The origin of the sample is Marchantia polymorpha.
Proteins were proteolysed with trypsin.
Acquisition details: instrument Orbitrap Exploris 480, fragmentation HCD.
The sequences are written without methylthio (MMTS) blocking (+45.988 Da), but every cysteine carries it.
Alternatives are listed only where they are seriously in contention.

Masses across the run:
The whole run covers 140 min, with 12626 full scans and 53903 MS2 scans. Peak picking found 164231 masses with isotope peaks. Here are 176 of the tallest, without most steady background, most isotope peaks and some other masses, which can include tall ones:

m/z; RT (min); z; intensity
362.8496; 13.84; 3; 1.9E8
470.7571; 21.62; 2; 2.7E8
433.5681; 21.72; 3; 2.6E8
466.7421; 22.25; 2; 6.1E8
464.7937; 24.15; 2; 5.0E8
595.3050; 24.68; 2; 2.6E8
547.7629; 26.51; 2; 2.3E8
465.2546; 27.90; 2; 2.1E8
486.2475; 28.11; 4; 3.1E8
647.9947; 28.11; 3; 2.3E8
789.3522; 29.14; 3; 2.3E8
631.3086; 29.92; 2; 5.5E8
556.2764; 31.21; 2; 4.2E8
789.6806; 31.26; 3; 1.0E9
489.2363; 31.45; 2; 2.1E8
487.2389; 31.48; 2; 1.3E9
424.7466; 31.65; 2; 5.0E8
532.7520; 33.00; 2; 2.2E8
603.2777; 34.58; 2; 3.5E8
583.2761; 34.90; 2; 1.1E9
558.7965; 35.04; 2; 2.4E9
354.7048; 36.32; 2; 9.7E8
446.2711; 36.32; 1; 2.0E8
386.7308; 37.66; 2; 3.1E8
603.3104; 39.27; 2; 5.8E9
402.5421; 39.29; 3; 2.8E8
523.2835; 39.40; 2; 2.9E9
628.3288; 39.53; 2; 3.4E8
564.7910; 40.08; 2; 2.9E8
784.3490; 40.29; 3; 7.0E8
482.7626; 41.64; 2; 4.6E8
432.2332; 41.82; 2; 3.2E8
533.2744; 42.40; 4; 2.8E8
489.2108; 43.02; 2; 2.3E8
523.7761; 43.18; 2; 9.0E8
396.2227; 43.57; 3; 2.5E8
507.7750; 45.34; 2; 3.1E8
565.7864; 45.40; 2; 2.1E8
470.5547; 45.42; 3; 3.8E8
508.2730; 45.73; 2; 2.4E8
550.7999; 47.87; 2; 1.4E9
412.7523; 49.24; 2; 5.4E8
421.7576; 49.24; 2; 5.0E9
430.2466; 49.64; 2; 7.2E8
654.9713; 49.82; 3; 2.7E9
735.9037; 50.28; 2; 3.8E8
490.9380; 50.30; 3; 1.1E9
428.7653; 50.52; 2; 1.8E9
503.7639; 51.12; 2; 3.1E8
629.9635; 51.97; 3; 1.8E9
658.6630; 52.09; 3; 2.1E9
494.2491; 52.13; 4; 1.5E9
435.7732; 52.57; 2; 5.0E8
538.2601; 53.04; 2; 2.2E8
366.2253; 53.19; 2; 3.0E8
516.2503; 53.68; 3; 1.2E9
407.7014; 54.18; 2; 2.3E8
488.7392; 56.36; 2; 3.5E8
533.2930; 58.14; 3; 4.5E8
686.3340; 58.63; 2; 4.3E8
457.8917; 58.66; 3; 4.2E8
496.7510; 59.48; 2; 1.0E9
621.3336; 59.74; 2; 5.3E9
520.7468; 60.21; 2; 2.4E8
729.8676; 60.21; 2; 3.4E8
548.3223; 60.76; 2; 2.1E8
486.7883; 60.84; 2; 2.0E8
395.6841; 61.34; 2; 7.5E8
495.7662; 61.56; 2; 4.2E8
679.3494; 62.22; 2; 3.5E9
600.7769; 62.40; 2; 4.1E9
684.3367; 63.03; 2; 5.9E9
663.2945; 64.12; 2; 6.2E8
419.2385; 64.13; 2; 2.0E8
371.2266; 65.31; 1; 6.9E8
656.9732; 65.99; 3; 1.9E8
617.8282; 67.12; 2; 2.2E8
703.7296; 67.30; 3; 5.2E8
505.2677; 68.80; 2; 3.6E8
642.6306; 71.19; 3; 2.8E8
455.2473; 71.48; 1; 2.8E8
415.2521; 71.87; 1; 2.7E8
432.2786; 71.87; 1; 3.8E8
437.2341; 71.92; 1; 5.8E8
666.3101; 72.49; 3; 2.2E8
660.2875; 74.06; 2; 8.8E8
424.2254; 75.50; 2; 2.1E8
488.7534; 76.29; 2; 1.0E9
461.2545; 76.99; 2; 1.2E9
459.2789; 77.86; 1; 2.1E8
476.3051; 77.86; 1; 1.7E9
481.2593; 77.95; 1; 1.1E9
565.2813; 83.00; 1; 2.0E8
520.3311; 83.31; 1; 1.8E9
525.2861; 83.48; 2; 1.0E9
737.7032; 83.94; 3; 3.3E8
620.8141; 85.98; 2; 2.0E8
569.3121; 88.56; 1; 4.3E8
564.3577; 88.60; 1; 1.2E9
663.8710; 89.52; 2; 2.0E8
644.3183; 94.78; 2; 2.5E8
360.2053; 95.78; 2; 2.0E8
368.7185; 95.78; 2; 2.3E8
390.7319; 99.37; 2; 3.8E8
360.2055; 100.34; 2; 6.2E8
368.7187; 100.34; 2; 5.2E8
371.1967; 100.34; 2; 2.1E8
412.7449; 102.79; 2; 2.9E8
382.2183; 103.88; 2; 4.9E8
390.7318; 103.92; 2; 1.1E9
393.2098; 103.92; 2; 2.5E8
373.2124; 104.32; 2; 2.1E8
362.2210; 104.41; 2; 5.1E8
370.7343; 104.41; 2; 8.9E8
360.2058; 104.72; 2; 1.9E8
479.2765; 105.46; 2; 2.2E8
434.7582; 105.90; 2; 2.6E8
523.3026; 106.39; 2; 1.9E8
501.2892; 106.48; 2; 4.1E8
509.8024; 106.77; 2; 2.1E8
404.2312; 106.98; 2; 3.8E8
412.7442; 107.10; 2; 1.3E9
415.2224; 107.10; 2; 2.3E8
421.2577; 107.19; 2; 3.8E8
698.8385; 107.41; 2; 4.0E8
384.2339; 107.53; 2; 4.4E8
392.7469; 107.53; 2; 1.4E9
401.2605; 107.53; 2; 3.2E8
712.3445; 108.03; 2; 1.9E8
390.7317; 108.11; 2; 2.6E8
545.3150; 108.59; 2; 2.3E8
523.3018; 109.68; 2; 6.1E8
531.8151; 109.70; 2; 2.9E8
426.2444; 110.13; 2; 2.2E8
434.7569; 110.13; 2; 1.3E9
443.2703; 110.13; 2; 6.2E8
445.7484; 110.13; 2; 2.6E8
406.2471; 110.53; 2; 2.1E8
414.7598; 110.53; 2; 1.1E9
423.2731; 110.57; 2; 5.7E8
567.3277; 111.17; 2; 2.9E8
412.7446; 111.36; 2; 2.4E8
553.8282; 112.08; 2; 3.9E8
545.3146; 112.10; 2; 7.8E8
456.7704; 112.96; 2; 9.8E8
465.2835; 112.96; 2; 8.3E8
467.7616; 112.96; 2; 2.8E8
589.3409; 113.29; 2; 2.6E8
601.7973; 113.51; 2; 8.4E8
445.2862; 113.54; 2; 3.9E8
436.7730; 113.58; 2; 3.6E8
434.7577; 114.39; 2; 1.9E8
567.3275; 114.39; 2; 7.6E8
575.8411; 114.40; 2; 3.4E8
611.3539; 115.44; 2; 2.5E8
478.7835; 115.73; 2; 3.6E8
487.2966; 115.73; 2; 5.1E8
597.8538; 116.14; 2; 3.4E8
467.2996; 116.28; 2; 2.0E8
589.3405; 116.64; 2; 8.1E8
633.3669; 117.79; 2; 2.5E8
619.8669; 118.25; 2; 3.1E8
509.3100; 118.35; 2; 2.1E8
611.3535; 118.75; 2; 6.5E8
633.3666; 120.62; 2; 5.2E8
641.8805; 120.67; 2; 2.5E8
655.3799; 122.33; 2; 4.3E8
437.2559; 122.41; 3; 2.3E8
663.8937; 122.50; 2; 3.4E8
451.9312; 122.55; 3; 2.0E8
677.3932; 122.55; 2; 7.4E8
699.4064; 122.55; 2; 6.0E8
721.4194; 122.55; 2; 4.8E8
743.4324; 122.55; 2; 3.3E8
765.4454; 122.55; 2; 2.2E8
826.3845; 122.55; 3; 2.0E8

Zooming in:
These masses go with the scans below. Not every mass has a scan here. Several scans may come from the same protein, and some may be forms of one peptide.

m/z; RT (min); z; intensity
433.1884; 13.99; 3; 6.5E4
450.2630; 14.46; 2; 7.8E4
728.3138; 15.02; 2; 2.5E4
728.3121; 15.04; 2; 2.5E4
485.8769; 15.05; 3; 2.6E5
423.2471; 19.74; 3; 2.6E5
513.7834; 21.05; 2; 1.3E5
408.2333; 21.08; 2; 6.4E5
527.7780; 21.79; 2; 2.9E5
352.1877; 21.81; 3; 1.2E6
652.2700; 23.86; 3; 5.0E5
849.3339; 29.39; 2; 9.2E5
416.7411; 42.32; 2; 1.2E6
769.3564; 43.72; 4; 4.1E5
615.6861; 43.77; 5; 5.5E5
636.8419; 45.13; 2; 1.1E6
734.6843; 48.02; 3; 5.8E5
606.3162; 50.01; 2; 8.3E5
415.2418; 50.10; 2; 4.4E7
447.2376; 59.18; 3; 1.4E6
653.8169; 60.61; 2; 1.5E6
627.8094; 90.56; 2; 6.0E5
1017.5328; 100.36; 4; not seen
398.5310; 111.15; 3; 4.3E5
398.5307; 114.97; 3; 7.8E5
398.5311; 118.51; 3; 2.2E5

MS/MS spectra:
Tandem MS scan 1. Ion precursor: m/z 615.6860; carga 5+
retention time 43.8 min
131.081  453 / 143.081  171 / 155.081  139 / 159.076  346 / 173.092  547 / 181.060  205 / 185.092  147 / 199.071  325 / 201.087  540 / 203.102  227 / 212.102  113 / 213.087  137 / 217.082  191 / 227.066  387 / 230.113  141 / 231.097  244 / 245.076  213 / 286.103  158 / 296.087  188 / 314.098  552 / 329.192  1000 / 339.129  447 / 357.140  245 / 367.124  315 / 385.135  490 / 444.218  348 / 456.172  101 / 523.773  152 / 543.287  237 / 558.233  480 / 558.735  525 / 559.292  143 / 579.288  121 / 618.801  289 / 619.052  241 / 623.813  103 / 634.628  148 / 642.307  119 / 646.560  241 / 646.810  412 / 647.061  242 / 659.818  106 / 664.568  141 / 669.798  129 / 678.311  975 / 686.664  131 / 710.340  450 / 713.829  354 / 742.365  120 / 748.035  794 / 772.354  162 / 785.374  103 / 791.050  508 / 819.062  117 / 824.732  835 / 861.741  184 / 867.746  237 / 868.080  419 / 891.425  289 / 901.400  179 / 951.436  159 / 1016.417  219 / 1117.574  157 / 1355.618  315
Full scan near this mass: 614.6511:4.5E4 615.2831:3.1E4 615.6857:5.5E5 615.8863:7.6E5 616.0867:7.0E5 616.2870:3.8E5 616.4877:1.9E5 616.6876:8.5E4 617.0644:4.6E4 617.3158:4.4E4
Potential peptides: {"EDSAAETELARPPGSHAPNKDENDVDGPR": 0.99}
Peaks accounted for:
internal SA-CO 131.081
internal AA 143.081
internal PG 155.081
internal SA 159.076
internal AE-CO 173.092
internal AE 201.087
internal ET-CO 203.102
internal PN 212.102
internal ET-H2O 213.087
a2 217.082
b2-H2O 227.066
internal SAA 230.113
internal ET 231.097
b2 245.076
b3-H2O 314.098
y3 329.192
b4-H2O 385.135
y4 444.218
b5-H2O 456.172
y5 543.287
y18³⁺ 634.628
y12-NH3²⁺ 669.798
y12²⁺ 678.311
y19³⁺ 686.664
y20³⁺ 710.340
y13²⁺ 713.829
y21³⁺ 748.035
y7 772.354
y22³⁺ 791.050
y23³⁺ 824.732
y24³⁺ 867.746
y24³⁺ iso1 868.080
y25³⁺ 891.425
y8 901.400
y18²⁺ 951.436
y9 1016.417
y12 1355.618

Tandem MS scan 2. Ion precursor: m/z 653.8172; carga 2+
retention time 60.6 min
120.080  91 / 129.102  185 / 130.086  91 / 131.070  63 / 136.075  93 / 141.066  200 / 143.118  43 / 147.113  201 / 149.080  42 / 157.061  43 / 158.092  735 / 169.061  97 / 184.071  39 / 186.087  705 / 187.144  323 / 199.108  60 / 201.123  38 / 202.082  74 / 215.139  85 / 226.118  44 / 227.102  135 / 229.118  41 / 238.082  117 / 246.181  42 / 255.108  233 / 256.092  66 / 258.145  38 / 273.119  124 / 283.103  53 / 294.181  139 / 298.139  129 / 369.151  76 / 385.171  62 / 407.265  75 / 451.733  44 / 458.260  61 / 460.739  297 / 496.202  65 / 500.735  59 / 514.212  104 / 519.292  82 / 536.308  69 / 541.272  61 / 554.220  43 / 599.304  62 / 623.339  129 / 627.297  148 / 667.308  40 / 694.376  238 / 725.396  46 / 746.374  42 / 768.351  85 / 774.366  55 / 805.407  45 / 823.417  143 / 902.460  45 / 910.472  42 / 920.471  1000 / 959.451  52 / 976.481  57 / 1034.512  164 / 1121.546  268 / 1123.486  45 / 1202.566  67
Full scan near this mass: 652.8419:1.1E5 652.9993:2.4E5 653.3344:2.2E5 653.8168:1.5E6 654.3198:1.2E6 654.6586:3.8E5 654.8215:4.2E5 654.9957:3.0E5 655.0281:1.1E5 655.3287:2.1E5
Potential peptides: {"NASNPEASELFK": 0.99}
Peaks accounted for:
imm. F 120.080
y1-H2O 129.102
y1-NH3 130.086
y1 147.113
a2 158.092
b2-NH3 169.061
internal SN-H2O 184.071
b2 186.087
internal PE-CO 199.108
internal SN 202.082
internal PE 227.102
b3-H2O 255.108
b3-NH3 256.092
b3 273.119
y2 294.181
internal PEA 298.139
b4-H2O 369.151
internal PEAS 385.171
y3 407.265
y8-H2O²⁺ 451.733
y8²⁺ 460.739
internal PEASE 514.212
y4 536.308
y5 623.339
internal PEASEL 627.297
y6 694.376
y7-H2O 805.407
y7 823.417
y8-H2O 902.460
y8 920.471
y9 1034.512
y10 1121.546
Probable second peptide in the scan: SDVDHLTPEELAIHEQK/3 at m/z 654.32, with y4 541.272, b5 554.220, b6 667.308, y6 725.396, b7 768.351, b10 1123.486

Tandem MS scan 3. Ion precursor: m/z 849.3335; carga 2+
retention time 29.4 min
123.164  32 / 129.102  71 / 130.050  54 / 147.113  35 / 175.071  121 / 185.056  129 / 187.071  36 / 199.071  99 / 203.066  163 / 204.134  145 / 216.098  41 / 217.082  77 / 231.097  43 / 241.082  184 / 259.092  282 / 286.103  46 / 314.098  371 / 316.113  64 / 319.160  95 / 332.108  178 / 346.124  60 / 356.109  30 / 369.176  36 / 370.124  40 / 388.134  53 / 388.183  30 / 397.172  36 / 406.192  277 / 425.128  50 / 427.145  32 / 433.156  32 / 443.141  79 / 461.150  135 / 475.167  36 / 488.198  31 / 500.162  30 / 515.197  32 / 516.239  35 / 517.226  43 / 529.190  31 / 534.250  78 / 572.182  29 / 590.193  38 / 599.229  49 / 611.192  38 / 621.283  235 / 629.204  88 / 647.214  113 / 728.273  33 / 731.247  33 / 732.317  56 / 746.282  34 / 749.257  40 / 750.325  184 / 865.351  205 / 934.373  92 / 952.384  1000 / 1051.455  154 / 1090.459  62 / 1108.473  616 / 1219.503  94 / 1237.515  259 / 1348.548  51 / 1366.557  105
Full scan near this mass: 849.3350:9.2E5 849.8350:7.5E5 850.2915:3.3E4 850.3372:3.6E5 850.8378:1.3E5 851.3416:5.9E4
Potential peptides: {"DSEEEGVSDESQSDGK": 0.99}
Peaks accounted for:
y1-H2O 129.102
y1 147.113
a2 175.071
b2-H2O 185.056
internal EG 187.071
internal SE-H2O 199.071
b2 203.066
y2 204.134
internal SQ 216.098
internal SE 217.082
internal EE-CO 231.097
internal EE-H2O 241.082
internal EE 259.092
b3-H2O 314.098
internal EEG 316.113
y3 319.160
b3 332.108
internal SEE 346.124
internal EEE-H2O 370.124
internal EEE 388.134
y4-H2O 388.183
y4 406.192
a4 433.156
b4-H2O 443.141
b4 461.150
internal SEEE 475.167
y5-H2O 516.239
y5-NH3 517.226
y5 534.250
b5-H2O 572.182
b5 590.193
y6 621.283
b6-H2O 629.204
b6 647.214
b7-H2O 728.273
y7-H2O 732.317
b7 746.282
y7 750.325
y8 865.351
y9-H2O 934.373
y9 952.384
y10 1051.455
y11-H2O 1090.459
y11 1108.473
y12-H2O 1219.503
y12 1237.515
y13-H2O 1348.548
y13 1366.557

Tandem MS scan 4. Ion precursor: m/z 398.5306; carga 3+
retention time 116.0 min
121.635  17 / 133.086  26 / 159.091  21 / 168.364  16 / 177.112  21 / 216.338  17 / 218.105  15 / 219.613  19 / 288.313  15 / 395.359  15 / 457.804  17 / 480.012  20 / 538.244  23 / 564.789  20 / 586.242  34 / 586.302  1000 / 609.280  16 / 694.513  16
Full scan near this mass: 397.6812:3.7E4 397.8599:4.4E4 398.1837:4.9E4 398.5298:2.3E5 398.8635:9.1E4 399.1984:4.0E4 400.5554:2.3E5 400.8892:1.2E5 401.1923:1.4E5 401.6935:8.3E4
Potential peptides: none found

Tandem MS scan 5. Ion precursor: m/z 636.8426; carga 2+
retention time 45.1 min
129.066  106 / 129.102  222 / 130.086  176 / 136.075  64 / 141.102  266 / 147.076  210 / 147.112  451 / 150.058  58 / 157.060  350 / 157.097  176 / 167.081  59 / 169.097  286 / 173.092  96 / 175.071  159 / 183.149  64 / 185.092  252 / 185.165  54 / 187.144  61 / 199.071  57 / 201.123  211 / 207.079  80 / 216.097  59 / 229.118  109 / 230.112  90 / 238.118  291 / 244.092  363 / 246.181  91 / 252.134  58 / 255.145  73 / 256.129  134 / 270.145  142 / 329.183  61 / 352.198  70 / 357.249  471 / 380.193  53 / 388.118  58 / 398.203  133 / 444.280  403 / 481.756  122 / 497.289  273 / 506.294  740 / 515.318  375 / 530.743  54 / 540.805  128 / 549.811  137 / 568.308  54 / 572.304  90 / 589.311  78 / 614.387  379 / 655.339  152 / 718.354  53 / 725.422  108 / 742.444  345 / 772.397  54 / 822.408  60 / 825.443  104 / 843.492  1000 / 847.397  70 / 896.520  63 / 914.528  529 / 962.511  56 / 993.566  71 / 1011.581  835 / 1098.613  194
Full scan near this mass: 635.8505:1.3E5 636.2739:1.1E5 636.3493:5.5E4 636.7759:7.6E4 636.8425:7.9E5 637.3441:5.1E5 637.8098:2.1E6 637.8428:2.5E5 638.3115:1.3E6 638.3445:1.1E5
Potential peptides: {"SSSPATQVASPIK": 0.99}
Peaks accounted for:
y1-H2O 129.102
y1-NH3 130.086
internal PA-CO 141.102
a2 147.076
y1 147.112
b2-H2O 157.060
internal SP-CO 157.097
internal SP-H2O 167.081
internal PA 169.097
internal AT 173.092
b2 175.071
internal SP 185.092
internal TQ 230.112
internal SPA-H2O 238.118
b3-H2O 244.092
internal PAT-H2O 252.134
internal SPA 256.129
internal PAT 270.145
internal TQV 329.183
y3 357.249
internal PATQ 398.203
y4 444.280
y10-H2O²⁺ 497.289
y10²⁺ 506.294
y5 515.318
y11-H2O²⁺ 540.805
y11²⁺ 549.811
internal PATQVA 568.308
y6 614.387
y7-NH3 725.422
y7 742.444
y8 843.492
y9-H2O 896.520
y9 914.528
y10-H2O 993.566
y10 1011.581
y11 1098.613

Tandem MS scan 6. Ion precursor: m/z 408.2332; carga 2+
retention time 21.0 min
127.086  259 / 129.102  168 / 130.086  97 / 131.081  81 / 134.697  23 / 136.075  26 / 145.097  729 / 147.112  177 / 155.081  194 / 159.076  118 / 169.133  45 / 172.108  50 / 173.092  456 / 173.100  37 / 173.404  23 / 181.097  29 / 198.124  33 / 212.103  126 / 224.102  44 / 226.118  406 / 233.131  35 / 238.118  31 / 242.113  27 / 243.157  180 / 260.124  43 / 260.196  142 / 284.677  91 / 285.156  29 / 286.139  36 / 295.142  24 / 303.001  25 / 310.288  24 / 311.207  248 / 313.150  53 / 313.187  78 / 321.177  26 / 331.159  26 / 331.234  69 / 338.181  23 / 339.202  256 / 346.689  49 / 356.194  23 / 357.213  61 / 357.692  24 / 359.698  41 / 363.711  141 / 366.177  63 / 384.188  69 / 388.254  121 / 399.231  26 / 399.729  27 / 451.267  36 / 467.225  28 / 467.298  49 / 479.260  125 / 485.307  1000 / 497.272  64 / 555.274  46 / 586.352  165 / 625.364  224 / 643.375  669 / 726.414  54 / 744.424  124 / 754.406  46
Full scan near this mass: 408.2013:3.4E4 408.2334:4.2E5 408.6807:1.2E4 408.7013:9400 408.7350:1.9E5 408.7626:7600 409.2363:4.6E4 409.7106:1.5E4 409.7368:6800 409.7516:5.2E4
Potential peptides: {"ATGTPGAIK": 0.99}
Peaks accounted for:
y1-H2O 129.102
y1-NH3 130.086
internal TG-CO 131.081
a2 145.097
y1 147.112
b2-H2O 155.081
internal TG 159.076
b2 173.092
b3-H2O 212.103
internal PGA 226.118
internal TGT-H2O 242.113
y5²⁺ 243.157
internal TGT 260.124
y2 260.196
y6-H2O²⁺ 284.677
b4-H2O 313.150
y7-H2O²⁺ 313.187
b4 331.159
y3 331.234
internal PGAI 339.202
y8-H2O²⁺ 363.711
y4 388.254
parent-H2O²⁺ 399.231
b6-H2O 467.225
y5 485.307
y6 586.352
y7-H2O 625.364
y7 643.375
y8-H2O 726.414
y8 744.424

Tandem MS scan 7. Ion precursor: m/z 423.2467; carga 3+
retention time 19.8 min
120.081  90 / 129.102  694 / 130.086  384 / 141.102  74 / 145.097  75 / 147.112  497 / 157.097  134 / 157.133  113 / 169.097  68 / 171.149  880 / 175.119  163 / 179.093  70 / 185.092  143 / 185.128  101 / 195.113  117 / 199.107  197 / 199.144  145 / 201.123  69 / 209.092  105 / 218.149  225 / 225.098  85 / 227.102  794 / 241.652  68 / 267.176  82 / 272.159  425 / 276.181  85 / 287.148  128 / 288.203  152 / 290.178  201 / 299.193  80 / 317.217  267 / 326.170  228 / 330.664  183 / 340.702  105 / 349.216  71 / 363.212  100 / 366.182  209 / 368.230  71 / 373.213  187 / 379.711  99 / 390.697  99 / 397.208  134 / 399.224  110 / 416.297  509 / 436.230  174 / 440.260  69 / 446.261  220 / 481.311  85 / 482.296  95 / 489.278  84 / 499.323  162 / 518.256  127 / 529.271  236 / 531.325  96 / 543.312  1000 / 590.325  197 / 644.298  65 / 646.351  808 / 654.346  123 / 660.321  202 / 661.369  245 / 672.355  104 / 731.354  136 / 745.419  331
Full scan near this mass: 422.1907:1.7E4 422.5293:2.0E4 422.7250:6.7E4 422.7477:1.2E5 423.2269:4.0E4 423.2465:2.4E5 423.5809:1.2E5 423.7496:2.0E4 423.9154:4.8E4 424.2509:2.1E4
Potential peptides: {"KKIEPEPEVAK": 0.99}
Peaks accounted for:
b2²⁺ 129.102
y1-NH3 130.086
y1 147.112
y2-NH3 201.123
y2 218.149
b4-NH3²⁺ 241.652
y5²⁺ 272.159
b5-NH3²⁺ 290.178
y3 317.217
internal PEV 326.170
b6²⁺ 363.212
internal PEVA 397.208
y4 446.261
b4-H2O 481.311
b4-NH3 482.296
b4 499.323
y5 543.312
y6-H2O 654.346
y6 672.355

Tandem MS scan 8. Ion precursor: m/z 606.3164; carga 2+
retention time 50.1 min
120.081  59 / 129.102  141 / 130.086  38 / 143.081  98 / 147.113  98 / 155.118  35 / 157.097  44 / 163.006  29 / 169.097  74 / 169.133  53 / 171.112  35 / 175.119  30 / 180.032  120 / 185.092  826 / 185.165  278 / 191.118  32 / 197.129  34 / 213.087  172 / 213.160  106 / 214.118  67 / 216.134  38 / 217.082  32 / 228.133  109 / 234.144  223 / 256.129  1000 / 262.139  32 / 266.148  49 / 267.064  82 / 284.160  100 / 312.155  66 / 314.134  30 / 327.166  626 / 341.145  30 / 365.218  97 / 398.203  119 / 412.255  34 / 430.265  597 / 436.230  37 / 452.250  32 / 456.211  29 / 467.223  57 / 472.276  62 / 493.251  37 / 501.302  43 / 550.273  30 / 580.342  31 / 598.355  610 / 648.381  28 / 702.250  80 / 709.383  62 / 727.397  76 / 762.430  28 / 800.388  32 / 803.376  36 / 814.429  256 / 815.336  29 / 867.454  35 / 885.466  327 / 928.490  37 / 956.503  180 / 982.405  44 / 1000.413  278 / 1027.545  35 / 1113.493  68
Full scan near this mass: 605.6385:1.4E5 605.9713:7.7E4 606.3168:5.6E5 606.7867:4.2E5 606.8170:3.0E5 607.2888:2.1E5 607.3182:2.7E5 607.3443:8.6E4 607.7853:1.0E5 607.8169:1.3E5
Potential peptides: no confident match

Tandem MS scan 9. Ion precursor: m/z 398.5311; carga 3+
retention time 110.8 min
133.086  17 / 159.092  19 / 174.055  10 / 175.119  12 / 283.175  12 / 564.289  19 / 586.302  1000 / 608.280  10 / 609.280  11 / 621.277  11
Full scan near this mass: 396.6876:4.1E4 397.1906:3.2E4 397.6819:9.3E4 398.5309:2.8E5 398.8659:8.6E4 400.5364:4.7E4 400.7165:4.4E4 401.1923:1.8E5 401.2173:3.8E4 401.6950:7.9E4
Potential peptides: {"RERSGSMTNR": 0.50}
Peaks accounted for:
y1 175.119
b5 586.302
y5 608.280

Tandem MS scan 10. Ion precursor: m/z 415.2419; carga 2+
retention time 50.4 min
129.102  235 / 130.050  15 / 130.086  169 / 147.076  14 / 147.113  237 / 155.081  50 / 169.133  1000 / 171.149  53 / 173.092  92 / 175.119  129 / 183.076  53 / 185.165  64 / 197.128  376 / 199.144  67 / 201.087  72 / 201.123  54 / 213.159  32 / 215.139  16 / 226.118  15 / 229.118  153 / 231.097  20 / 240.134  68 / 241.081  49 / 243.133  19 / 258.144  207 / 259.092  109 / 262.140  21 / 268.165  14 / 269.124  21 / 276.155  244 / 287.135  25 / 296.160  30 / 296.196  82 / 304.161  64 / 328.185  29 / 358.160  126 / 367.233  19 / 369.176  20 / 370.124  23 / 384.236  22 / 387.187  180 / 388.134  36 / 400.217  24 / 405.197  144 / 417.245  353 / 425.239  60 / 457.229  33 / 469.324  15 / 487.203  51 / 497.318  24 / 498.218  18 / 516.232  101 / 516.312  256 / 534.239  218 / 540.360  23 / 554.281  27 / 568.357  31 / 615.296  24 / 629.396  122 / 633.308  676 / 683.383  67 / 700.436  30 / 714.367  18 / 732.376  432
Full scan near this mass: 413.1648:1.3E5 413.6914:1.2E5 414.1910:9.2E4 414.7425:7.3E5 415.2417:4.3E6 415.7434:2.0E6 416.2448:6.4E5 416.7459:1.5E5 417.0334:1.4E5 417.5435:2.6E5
Potential peptides: {"EALVLER": 0.95}
Peaks accounted for:
a2 173.092
y1 175.119
b2-H2O 183.076
b2 201.087
y2-NH3 287.135
b3-H2O 296.160
y2 304.161
y3-NH3 400.217
y3 417.245
y4 516.312
y5 629.396
y6 700.436

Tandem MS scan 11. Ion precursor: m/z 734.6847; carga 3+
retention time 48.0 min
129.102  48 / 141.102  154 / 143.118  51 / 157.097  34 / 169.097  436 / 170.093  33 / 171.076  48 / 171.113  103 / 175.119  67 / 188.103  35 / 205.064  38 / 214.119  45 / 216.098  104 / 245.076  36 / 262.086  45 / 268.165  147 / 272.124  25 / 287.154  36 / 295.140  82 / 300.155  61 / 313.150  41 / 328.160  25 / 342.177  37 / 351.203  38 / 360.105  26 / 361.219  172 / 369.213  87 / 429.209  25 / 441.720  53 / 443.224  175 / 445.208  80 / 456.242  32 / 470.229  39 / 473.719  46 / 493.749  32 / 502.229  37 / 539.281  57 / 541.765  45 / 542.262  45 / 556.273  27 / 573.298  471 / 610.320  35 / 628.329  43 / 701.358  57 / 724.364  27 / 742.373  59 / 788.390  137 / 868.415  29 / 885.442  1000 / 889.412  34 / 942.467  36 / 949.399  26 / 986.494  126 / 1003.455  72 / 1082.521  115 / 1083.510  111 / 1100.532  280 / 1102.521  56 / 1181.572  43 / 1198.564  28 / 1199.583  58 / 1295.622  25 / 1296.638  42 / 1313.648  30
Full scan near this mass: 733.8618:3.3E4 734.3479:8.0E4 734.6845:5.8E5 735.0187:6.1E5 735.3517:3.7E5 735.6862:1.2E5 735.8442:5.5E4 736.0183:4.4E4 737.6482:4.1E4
Potential peptides: {"PAVTSTANM(+15.99)GGVNTPSQPDSVR": 0.99}
Peaks accounted for:
internal GV-CO 129.102
a2 141.102
internal AV-CO 143.118
internal GV 157.097
b2 169.097
internal AV 171.113
y1 175.119
internal NT-CO 188.103
internal M(+15.99)G 205.064
internal VN 214.119
internal NT 216.098
internal NM(+15.99) 262.086
b3 268.165
y5²⁺ 287.154
internal NTP-H2O 295.140
internal NTP 313.150
internal GGVN 328.160
y6-H2O²⁺ 342.177
b4-H2O 351.203
y3 361.219
b4 369.213
y8²⁺ 443.224
b5 456.242
y9²⁺ 493.749
b6-H2O 539.281
y10-H2O²⁺ 541.765
y10-NH3²⁺ 542.262
y5-NH3 556.273
y5 573.298
b7-H2O 610.320
b7 628.329
y6 701.358
b8-H2O 724.364
b8 742.373
y7 788.390
y8-NH3 868.415
y8 885.442
b9 889.412
y9 986.494
b11 1003.455
y10-H2O 1082.521
y10-NH3 1083.510
y10 1100.532
b12 1102.521
y13-H2O 1295.622
y13 1313.648

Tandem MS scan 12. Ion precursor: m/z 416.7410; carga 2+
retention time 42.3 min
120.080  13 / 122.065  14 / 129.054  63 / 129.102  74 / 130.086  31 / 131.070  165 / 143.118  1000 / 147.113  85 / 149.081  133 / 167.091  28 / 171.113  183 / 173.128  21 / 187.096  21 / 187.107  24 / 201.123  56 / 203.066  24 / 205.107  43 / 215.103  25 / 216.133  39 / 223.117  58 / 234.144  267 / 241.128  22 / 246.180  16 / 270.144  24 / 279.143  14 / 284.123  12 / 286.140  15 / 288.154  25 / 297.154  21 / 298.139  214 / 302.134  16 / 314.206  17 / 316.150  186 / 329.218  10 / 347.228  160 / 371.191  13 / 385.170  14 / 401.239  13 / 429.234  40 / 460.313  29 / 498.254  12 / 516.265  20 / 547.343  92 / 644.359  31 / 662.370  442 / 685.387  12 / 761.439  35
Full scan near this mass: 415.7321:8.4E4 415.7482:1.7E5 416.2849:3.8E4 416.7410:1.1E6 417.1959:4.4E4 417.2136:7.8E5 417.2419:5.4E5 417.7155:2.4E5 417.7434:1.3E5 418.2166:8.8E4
Potential peptides: {"AVDSIISK": 0.99}
Peaks accounted for:
y1-H2O 129.102
y1-NH3 130.086
a2 143.118
y1 147.113
b2 171.113
internal SI-CO 173.128
internal VD-CO 187.107
internal SI 201.123
internal DS 203.066
internal VD 215.103
y2-H2O 216.133
y2 234.144
internal VDS-H2O 284.123
b3 286.140
internal DSI-H2O 298.139
internal VDS 302.134
internal SII 314.206
internal DSI 316.150
y3-H2O 329.218
y3 347.228
internal SIIS 401.239
internal DSII 429.234
y4 460.313
y5 547.343
y6-H2O 644.359
y6 662.370
y7 761.439

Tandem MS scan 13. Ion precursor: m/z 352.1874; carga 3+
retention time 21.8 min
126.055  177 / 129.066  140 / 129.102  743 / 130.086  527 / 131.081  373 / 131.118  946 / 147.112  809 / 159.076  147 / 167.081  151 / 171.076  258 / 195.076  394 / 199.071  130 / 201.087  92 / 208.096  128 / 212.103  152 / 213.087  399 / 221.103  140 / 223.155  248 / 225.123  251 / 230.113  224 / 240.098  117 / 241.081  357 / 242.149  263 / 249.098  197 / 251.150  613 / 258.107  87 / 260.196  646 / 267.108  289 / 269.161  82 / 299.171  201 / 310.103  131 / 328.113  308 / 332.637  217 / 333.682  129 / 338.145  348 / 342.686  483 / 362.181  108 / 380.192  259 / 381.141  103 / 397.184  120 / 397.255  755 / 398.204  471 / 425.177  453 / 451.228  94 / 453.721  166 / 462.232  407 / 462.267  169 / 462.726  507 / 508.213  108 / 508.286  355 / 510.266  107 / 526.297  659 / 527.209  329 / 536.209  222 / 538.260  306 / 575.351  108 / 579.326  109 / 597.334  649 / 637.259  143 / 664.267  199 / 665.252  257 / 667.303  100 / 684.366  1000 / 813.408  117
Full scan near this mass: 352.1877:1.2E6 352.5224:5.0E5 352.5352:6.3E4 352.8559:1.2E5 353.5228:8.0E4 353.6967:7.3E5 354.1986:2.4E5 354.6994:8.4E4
Potential peptides: {"LQESAEHLK": 0.99}
Peaks accounted for:
y1-H2O 129.102
y1-NH3 130.086
internal SA-CO 131.081
y1 147.112
internal SA 159.076
internal AE 201.087
internal HL-CO 223.155
b2-NH3 225.123
internal QE-CO 230.113
internal QE-H2O 240.098
b2 242.149
internal EH-H2O 249.098
internal HL 251.150
internal QE 258.107
y2 260.196
internal EH 267.108
y5²⁺ 299.171
y6-H2O²⁺ 333.682
internal AEH 338.145
y6²⁺ 342.686
internal EHL-H2O 362.181
internal EHL 380.192
y3 397.255
y7-H2O²⁺ 398.204
internal SAEH 425.177
internal AEHL 451.228
y8-H2O²⁺ 462.232
y8-NH3²⁺ 462.726
y4-H2O 508.286
y4 526.297
y5-H2O 579.326
y5 597.334
y6 684.366
y7 813.408

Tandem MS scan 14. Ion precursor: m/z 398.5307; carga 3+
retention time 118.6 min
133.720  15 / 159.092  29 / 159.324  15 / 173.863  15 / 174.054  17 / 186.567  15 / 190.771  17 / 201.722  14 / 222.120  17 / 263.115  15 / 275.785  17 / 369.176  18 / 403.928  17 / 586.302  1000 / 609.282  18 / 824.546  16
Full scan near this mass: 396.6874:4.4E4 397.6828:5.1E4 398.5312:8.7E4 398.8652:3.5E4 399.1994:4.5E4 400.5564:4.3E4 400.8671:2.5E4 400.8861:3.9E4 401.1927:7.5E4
Potential peptides: unknown

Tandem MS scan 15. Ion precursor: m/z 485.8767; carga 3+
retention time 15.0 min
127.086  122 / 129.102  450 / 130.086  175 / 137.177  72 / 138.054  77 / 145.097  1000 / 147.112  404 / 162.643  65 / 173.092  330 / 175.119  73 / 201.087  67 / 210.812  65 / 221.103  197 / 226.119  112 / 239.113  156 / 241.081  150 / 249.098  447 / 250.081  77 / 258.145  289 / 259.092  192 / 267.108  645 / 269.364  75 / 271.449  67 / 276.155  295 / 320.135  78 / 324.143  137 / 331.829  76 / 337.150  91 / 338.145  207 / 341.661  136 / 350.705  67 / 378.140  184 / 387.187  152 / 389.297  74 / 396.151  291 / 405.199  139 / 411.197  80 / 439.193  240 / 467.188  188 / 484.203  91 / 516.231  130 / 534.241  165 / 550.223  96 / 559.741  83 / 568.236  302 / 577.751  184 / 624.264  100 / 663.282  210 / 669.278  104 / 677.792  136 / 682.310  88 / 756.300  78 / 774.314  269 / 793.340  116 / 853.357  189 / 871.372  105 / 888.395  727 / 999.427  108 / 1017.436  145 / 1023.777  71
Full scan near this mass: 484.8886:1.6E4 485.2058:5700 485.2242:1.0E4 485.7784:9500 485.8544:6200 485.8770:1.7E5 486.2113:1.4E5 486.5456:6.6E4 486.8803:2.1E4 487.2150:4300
Potential peptides: {"TAEHEPQEEEEK": 0.99}
Peaks accounted for:
y1-H2O 129.102
y1-NH3 130.086
a2 145.097
y1 147.112
b2 173.092
internal AE 201.087
internal PQ 226.119
internal EH-CO 239.113
internal EE-H2O 241.081
internal EH-H2O 249.098
y2-H2O 258.145
internal EE 259.092
internal EH 267.108
y2 276.155
internal AEH-H2O 320.135
b6-H2O²⁺ 324.143
internal AEH 338.145
internal EHE-H2O 378.140
y3-H2O 387.187
internal EHE 396.151
y3 405.199
a4 411.197
b4 439.193
internal AEHE 467.188
internal EPQE 484.203
y4-H2O 516.231
y4 534.241
b5-H2O 550.223
b5 568.236
y9²⁺ 577.751
y5 663.282
y11-NH3²⁺ 669.278
y11²⁺ 677.792
y6-NH3 774.314
b7 793.340
y7-NH3 871.372
y7 888.395
y8-H2O 999.427
y8 1017.436

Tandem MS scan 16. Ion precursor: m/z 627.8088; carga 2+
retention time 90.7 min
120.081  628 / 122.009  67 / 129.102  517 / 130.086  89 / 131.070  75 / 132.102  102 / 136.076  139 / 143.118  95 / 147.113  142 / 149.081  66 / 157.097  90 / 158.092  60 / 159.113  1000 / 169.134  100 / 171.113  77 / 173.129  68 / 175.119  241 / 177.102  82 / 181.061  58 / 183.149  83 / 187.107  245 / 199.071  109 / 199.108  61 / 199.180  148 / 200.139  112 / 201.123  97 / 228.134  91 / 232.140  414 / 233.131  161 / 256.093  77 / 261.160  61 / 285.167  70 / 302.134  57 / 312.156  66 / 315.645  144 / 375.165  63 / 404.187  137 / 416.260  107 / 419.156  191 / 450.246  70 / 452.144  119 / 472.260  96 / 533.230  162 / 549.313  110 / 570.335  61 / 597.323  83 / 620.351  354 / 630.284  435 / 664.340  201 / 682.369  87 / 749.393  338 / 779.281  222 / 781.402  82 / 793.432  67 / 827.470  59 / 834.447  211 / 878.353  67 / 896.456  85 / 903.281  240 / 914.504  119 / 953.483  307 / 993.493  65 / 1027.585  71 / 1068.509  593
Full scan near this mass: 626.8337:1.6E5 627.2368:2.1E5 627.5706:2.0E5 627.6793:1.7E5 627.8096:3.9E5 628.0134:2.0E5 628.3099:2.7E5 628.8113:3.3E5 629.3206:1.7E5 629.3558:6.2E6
Potential peptides: {"SVDGFEGFGALR": 0.98}
Peaks accounted for:
imm. F 120.081
y1-NH3 158.092
a2 159.113
y1 175.119
b2 187.107
b3 302.134
y4 416.260
y6 620.351
y7 749.393
y8 896.456
y9 953.483
y10 1068.509

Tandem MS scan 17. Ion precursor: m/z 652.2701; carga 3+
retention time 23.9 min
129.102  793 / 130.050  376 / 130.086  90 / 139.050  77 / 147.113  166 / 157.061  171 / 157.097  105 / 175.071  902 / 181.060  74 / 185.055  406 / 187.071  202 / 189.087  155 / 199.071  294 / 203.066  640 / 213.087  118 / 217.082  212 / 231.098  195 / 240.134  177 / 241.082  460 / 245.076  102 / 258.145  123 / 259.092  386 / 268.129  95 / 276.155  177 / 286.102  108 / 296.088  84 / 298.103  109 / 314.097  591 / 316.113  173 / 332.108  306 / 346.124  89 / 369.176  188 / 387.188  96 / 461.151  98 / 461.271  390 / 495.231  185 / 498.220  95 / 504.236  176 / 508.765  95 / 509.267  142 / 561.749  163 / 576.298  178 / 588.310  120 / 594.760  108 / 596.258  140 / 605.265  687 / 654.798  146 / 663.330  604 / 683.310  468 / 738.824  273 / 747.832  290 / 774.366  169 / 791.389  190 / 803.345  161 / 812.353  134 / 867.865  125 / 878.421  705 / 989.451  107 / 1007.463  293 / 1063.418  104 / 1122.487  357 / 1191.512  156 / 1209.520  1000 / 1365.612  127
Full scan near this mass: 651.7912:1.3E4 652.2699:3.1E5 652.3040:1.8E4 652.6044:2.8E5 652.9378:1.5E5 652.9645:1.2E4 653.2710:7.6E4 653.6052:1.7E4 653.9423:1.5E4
Against scan 3, the neutral mass is about 257.14 Da heavier. The peaks in common include scan 3's b2, b3, b4 and y1. Moved by the same mass: scan 3's y2 to 461.271 (y4 here), y3 to 576.298 (y5 here), y4 to 663.330 (y6 here), y5 to 791.389 (y7 here), y6 to 878.421 (y8 here).
Potential peptides: {"DSEEEGVSDESQSDGKEK": 0.99}
Peaks accounted for:
y1-H2O 129.102
y1-NH3 130.086
y1 147.113
internal GV 157.097
a2 175.071
b2-H2O 185.055
internal EG 187.071
internal SE-CO 189.087
internal SE-H2O 199.071
b2 203.066
internal SE 217.082
internal EE-CO 231.098
internal EE-H2O 241.082
internal DE 245.076
y2-H2O 258.145
internal EE 259.092
y2 276.155
internal EEG-H2O 298.103
b3-H2O 314.097
internal EEG 316.113
b3 332.108
internal SEE 346.124
b4 461.151
y4 461.271
y9-H2O²⁺ 495.231
y9²⁺ 504.236
y10²⁺ 561.749
y5 576.298
y11-H2O²⁺ 596.258
y11²⁺ 605.265
y12²⁺ 654.798
y6 663.330
y13²⁺ 683.310
y14-H2O²⁺ 738.824
y14²⁺ 747.832
y7-NH3 774.366
y7 791.389
y15-H2O²⁺ 803.345
y15²⁺ 812.353
y16-H2O²⁺ 867.865
y8 878.421
y9-H2O 989.451
y9 1007.463
y10 1122.487
y11-H2O 1191.512
y11 1209.520
y13 1365.612

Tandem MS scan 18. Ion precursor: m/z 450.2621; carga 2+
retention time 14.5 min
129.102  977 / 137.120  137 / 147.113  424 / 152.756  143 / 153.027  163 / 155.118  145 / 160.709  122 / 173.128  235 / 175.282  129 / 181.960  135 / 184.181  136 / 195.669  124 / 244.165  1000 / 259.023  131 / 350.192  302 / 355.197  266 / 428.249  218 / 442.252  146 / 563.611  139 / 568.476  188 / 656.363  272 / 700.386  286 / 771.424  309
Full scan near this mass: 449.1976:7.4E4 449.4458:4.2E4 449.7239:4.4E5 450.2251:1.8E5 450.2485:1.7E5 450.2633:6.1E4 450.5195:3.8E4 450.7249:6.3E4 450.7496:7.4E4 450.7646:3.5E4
Potential peptides: {"KAEVVEPK": 0.99}
Peaks accounted for:
y1-H2O 129.102
y1 147.113
y2 244.165
y3-H2O 355.197
b4 428.249
b6 656.363
y6 700.386
y7 771.424

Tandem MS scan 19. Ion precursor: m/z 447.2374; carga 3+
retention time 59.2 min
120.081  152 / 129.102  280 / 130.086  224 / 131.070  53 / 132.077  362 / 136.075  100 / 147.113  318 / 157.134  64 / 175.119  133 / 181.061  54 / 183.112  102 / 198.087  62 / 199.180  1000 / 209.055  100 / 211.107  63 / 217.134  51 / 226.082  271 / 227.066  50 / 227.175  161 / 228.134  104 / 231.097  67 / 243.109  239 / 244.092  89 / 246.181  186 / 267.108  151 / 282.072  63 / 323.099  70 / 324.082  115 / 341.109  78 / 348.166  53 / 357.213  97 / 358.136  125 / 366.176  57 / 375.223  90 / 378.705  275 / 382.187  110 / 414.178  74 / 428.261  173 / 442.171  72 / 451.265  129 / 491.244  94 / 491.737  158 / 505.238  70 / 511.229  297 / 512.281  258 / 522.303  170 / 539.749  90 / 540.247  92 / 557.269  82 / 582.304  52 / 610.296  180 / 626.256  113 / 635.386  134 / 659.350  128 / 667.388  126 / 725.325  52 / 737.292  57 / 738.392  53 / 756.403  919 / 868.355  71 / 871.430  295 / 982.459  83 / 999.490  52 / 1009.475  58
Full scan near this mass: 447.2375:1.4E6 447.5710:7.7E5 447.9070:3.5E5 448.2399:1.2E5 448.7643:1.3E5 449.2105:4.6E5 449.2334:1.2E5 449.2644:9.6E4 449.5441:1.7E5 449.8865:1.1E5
Potential peptides: {"LLNQDPFHEVK": 0.99}
Peaks accounted for:
imm. F 120.081
y1-H2O 129.102
y1-NH3 130.086
y1 147.113
a2 199.180
b2 227.175
internal LN 228.134
internal NQ 243.109
internal QD 244.092
y2 246.181
internal HE 267.108
internal HEV-H2O 348.166
y3-H2O 357.213
internal NQD 358.136
internal HEV 366.176
y3 375.223
y6²⁺ 378.705
internal PFH 382.187
internal FHE 414.178
b4-H2O 451.265
y8-H2O²⁺ 491.244
y8-NH3²⁺ 491.737
internal PFHE 511.229
y4 512.281
y9²⁺ 557.269
internal PFHEV 610.296
y5 659.350
y6-H2O 738.392
y6 756.403
y7 871.430
y8-NH3 982.459
y8 999.490

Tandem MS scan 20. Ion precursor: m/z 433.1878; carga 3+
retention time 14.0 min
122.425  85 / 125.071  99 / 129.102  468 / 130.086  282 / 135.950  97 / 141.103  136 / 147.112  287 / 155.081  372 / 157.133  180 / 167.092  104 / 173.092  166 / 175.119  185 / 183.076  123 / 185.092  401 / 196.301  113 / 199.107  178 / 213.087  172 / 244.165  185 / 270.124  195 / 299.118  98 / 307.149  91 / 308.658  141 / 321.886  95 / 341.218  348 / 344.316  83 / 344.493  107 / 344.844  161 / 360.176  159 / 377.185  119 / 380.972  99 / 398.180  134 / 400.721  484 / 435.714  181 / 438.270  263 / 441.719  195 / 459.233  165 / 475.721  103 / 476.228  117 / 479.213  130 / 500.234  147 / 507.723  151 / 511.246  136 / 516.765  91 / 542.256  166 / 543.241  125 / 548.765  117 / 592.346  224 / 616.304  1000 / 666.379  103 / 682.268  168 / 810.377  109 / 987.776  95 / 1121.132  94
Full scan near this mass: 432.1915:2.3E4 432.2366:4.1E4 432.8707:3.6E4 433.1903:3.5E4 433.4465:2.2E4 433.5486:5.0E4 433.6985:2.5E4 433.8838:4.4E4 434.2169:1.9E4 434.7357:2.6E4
Potential peptides: {"DPAGM(+15.99)GHPTENR": 0.90}
Peaks accounted for:
y1 175.119
a2 185.092
b2 213.087
y5²⁺ 308.658
y6²⁺ 377.185
y9-CH4SO²⁺ 475.721
y8²⁺ 479.213
y9²⁺ 507.723
y10-CH4SO²⁺ 511.246
y10²⁺ 543.241
y5 616.304
y7 810.377

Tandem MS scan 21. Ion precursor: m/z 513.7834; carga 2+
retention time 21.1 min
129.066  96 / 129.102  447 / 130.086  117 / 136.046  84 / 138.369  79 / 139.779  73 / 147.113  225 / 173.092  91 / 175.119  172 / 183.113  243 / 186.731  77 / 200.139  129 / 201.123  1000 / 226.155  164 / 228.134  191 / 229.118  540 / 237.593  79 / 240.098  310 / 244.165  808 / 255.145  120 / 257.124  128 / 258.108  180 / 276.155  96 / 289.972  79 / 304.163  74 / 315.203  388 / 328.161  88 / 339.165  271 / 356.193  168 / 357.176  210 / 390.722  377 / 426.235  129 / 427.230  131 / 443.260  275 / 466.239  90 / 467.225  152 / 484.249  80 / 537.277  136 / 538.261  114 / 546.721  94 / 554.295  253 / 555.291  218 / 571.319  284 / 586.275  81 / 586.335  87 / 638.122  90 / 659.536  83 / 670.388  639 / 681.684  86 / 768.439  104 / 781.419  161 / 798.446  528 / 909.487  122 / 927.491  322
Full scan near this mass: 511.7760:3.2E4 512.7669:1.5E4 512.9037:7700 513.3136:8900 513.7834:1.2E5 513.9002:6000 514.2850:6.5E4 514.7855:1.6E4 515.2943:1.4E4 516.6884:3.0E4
Potential peptides: {"VEQVQQAPK": 0.99}
Peaks accounted for:
y1-H2O 129.102
y1-NH3 130.086
y1 147.113
internal QV-CO 200.139
a2 201.123
y2-H2O 226.155
internal QV 228.134
b2 229.118
internal EQ-H2O 240.098
y2 244.165
internal QQ 257.124
internal EQ 258.108
y3 315.203
internal QQA 328.161
b3-H2O 339.165
internal QVQ 356.193
b3 357.176
y4-NH3 426.235
internal VQQA 427.230
y4 443.260
internal QVQQ 484.249
y5-NH3 554.295
y5 571.319
y6 670.388
y7-NH3 781.419
y7 798.446
y8 927.491

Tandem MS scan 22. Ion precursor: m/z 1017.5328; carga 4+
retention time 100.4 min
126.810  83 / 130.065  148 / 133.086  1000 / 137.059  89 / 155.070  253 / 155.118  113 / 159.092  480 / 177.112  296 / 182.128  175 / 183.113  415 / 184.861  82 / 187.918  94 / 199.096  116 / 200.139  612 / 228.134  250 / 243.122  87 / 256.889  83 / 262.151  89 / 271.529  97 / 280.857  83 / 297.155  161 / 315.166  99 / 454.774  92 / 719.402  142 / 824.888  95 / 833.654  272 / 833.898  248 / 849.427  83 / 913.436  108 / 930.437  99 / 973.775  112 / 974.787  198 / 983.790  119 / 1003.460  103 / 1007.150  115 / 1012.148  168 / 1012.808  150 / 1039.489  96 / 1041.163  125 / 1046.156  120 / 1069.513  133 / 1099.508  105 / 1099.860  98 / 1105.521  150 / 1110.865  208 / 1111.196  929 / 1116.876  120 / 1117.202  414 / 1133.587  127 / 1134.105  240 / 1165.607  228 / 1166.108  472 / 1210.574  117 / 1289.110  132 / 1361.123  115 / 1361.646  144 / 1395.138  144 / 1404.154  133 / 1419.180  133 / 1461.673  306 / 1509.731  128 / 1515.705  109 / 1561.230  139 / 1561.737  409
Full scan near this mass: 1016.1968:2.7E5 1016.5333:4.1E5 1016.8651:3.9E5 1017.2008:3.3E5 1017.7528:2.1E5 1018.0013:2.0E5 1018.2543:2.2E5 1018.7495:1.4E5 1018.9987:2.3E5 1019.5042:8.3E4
Potential peptides: unassigned

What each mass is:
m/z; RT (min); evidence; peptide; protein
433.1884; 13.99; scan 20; DPAGM(+15.99)GHPTENR; sulfate adenylyltransferase (A0A176VUX1)
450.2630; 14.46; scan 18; KAEVVEPK; Uncharacterized protein (A0A176VVI4)
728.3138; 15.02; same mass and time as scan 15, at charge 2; TAEHEPQEEEEK; Uncharacterized protein (A0A176VVI4)
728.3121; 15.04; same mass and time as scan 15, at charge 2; TAEHEPQEEEEK; Uncharacterized protein (A0A176VVI4)
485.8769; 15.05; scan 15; TAEHEPQEEEEK; Uncharacterized protein (A0A176VVI4)
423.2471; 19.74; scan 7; KKIEPEPEVAK; Uncharacterized protein (A0A176VVI4)
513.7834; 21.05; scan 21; VEQVQQAPK; sulfate adenylyltransferase (A0A176VUX1)
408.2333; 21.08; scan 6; ATGTPGAIK; GBF-interacting protein 1 N-terminal domain-containing protein (A0A176WEL4)
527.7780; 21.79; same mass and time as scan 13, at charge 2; LQESAEHLK; Uncharacterized protein (A0A176VVI4)
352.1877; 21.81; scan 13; LQESAEHLK; Uncharacterized protein (A0A176VVI4)
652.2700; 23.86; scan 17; DSEEEGVSDESQSDGKEK; J domain-containing protein (A0A176W3W5)
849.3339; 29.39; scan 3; DSEEEGVSDESQSDGK; J domain-containing protein (A0A176W3W5)
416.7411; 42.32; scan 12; AVDSIISK; K Homology domain-containing protein (A0A176W7F3)
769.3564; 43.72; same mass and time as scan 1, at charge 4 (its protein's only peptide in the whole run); EDSAAETELARPPGSHAPNKDENDVDGPR; Amino acid transporter transmembrane domain-containing protein (A0A176VZK5) (rests on one peptide)
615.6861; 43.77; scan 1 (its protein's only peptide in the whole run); EDSAAETELARPPGSHAPNKDENDVDGPR; Amino acid transporter transmembrane domain-containing protein (A0A176VZK5) (rests on one peptide)
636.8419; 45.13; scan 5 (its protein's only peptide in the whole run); SSSPATQVASPIK; Disease resistance R13L4/SHOC-2-like LRR domain-containing protein (A0A176W2D5) (rests on one peptide)
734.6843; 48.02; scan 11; PAVTSTANM(+15.99)GGVNTPSQPDSVR; GBF-interacting protein 1 N-terminal domain-containing protein (A0A176WEL4)
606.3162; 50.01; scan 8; unknown; -
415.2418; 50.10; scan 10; EALVLER; Uncharacterized protein (A0A176VVI4)
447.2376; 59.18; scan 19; LLNQDPFHEVK; GBF-interacting protein 1 N-terminal domain-containing protein (A0A176WEL4)
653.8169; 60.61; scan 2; NASNPEASELFK; J domain-containing protein (A0A176W3W5)
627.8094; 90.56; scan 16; SVDGFEGFGALR; Synergin gamma C-terminal domain-containing protein (A0AAF6B8G2)
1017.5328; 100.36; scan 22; unknown; -
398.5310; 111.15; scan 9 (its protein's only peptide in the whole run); RERSGSMTNR (uncertain); Uncharacterized protein (A0AAF6BHF9), if the peptide is right (rests on one peptide)
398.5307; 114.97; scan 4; unknown; -
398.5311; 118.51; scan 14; unknown; -

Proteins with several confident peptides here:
- Scans 2, 3 and 17: 3 peptides of J domain-containing protein (AXG93_4360s1070, A0A176W3W5). These scans cover residues 52-63 and 383-400 of its 420 residues.
- Scans 6, 11 and 19: 3 peptides of GBF-interacting protein 1 N-terminal domain-containing protein (AXG93_3415s1270, A0A176WEL4). These scans cover residues 55-65, 278-286 and 431-452 of its 975 residues.
- Scans 7, 10, 13, 15 and 18: 5 peptides of Uncharacterized protein (AXG93_48s1150, A0A176VVI4). These scans cover residues 181-188, 237-243, 346-368 and 423-431 of its 650 residues.
- Scans 20 and 21: 2 peptides of sulfate adenylyltransferase (AXG93_2767s1070, A0A176VUX1). These scans cover residues 388-399 and 496-504 of its 512 residues.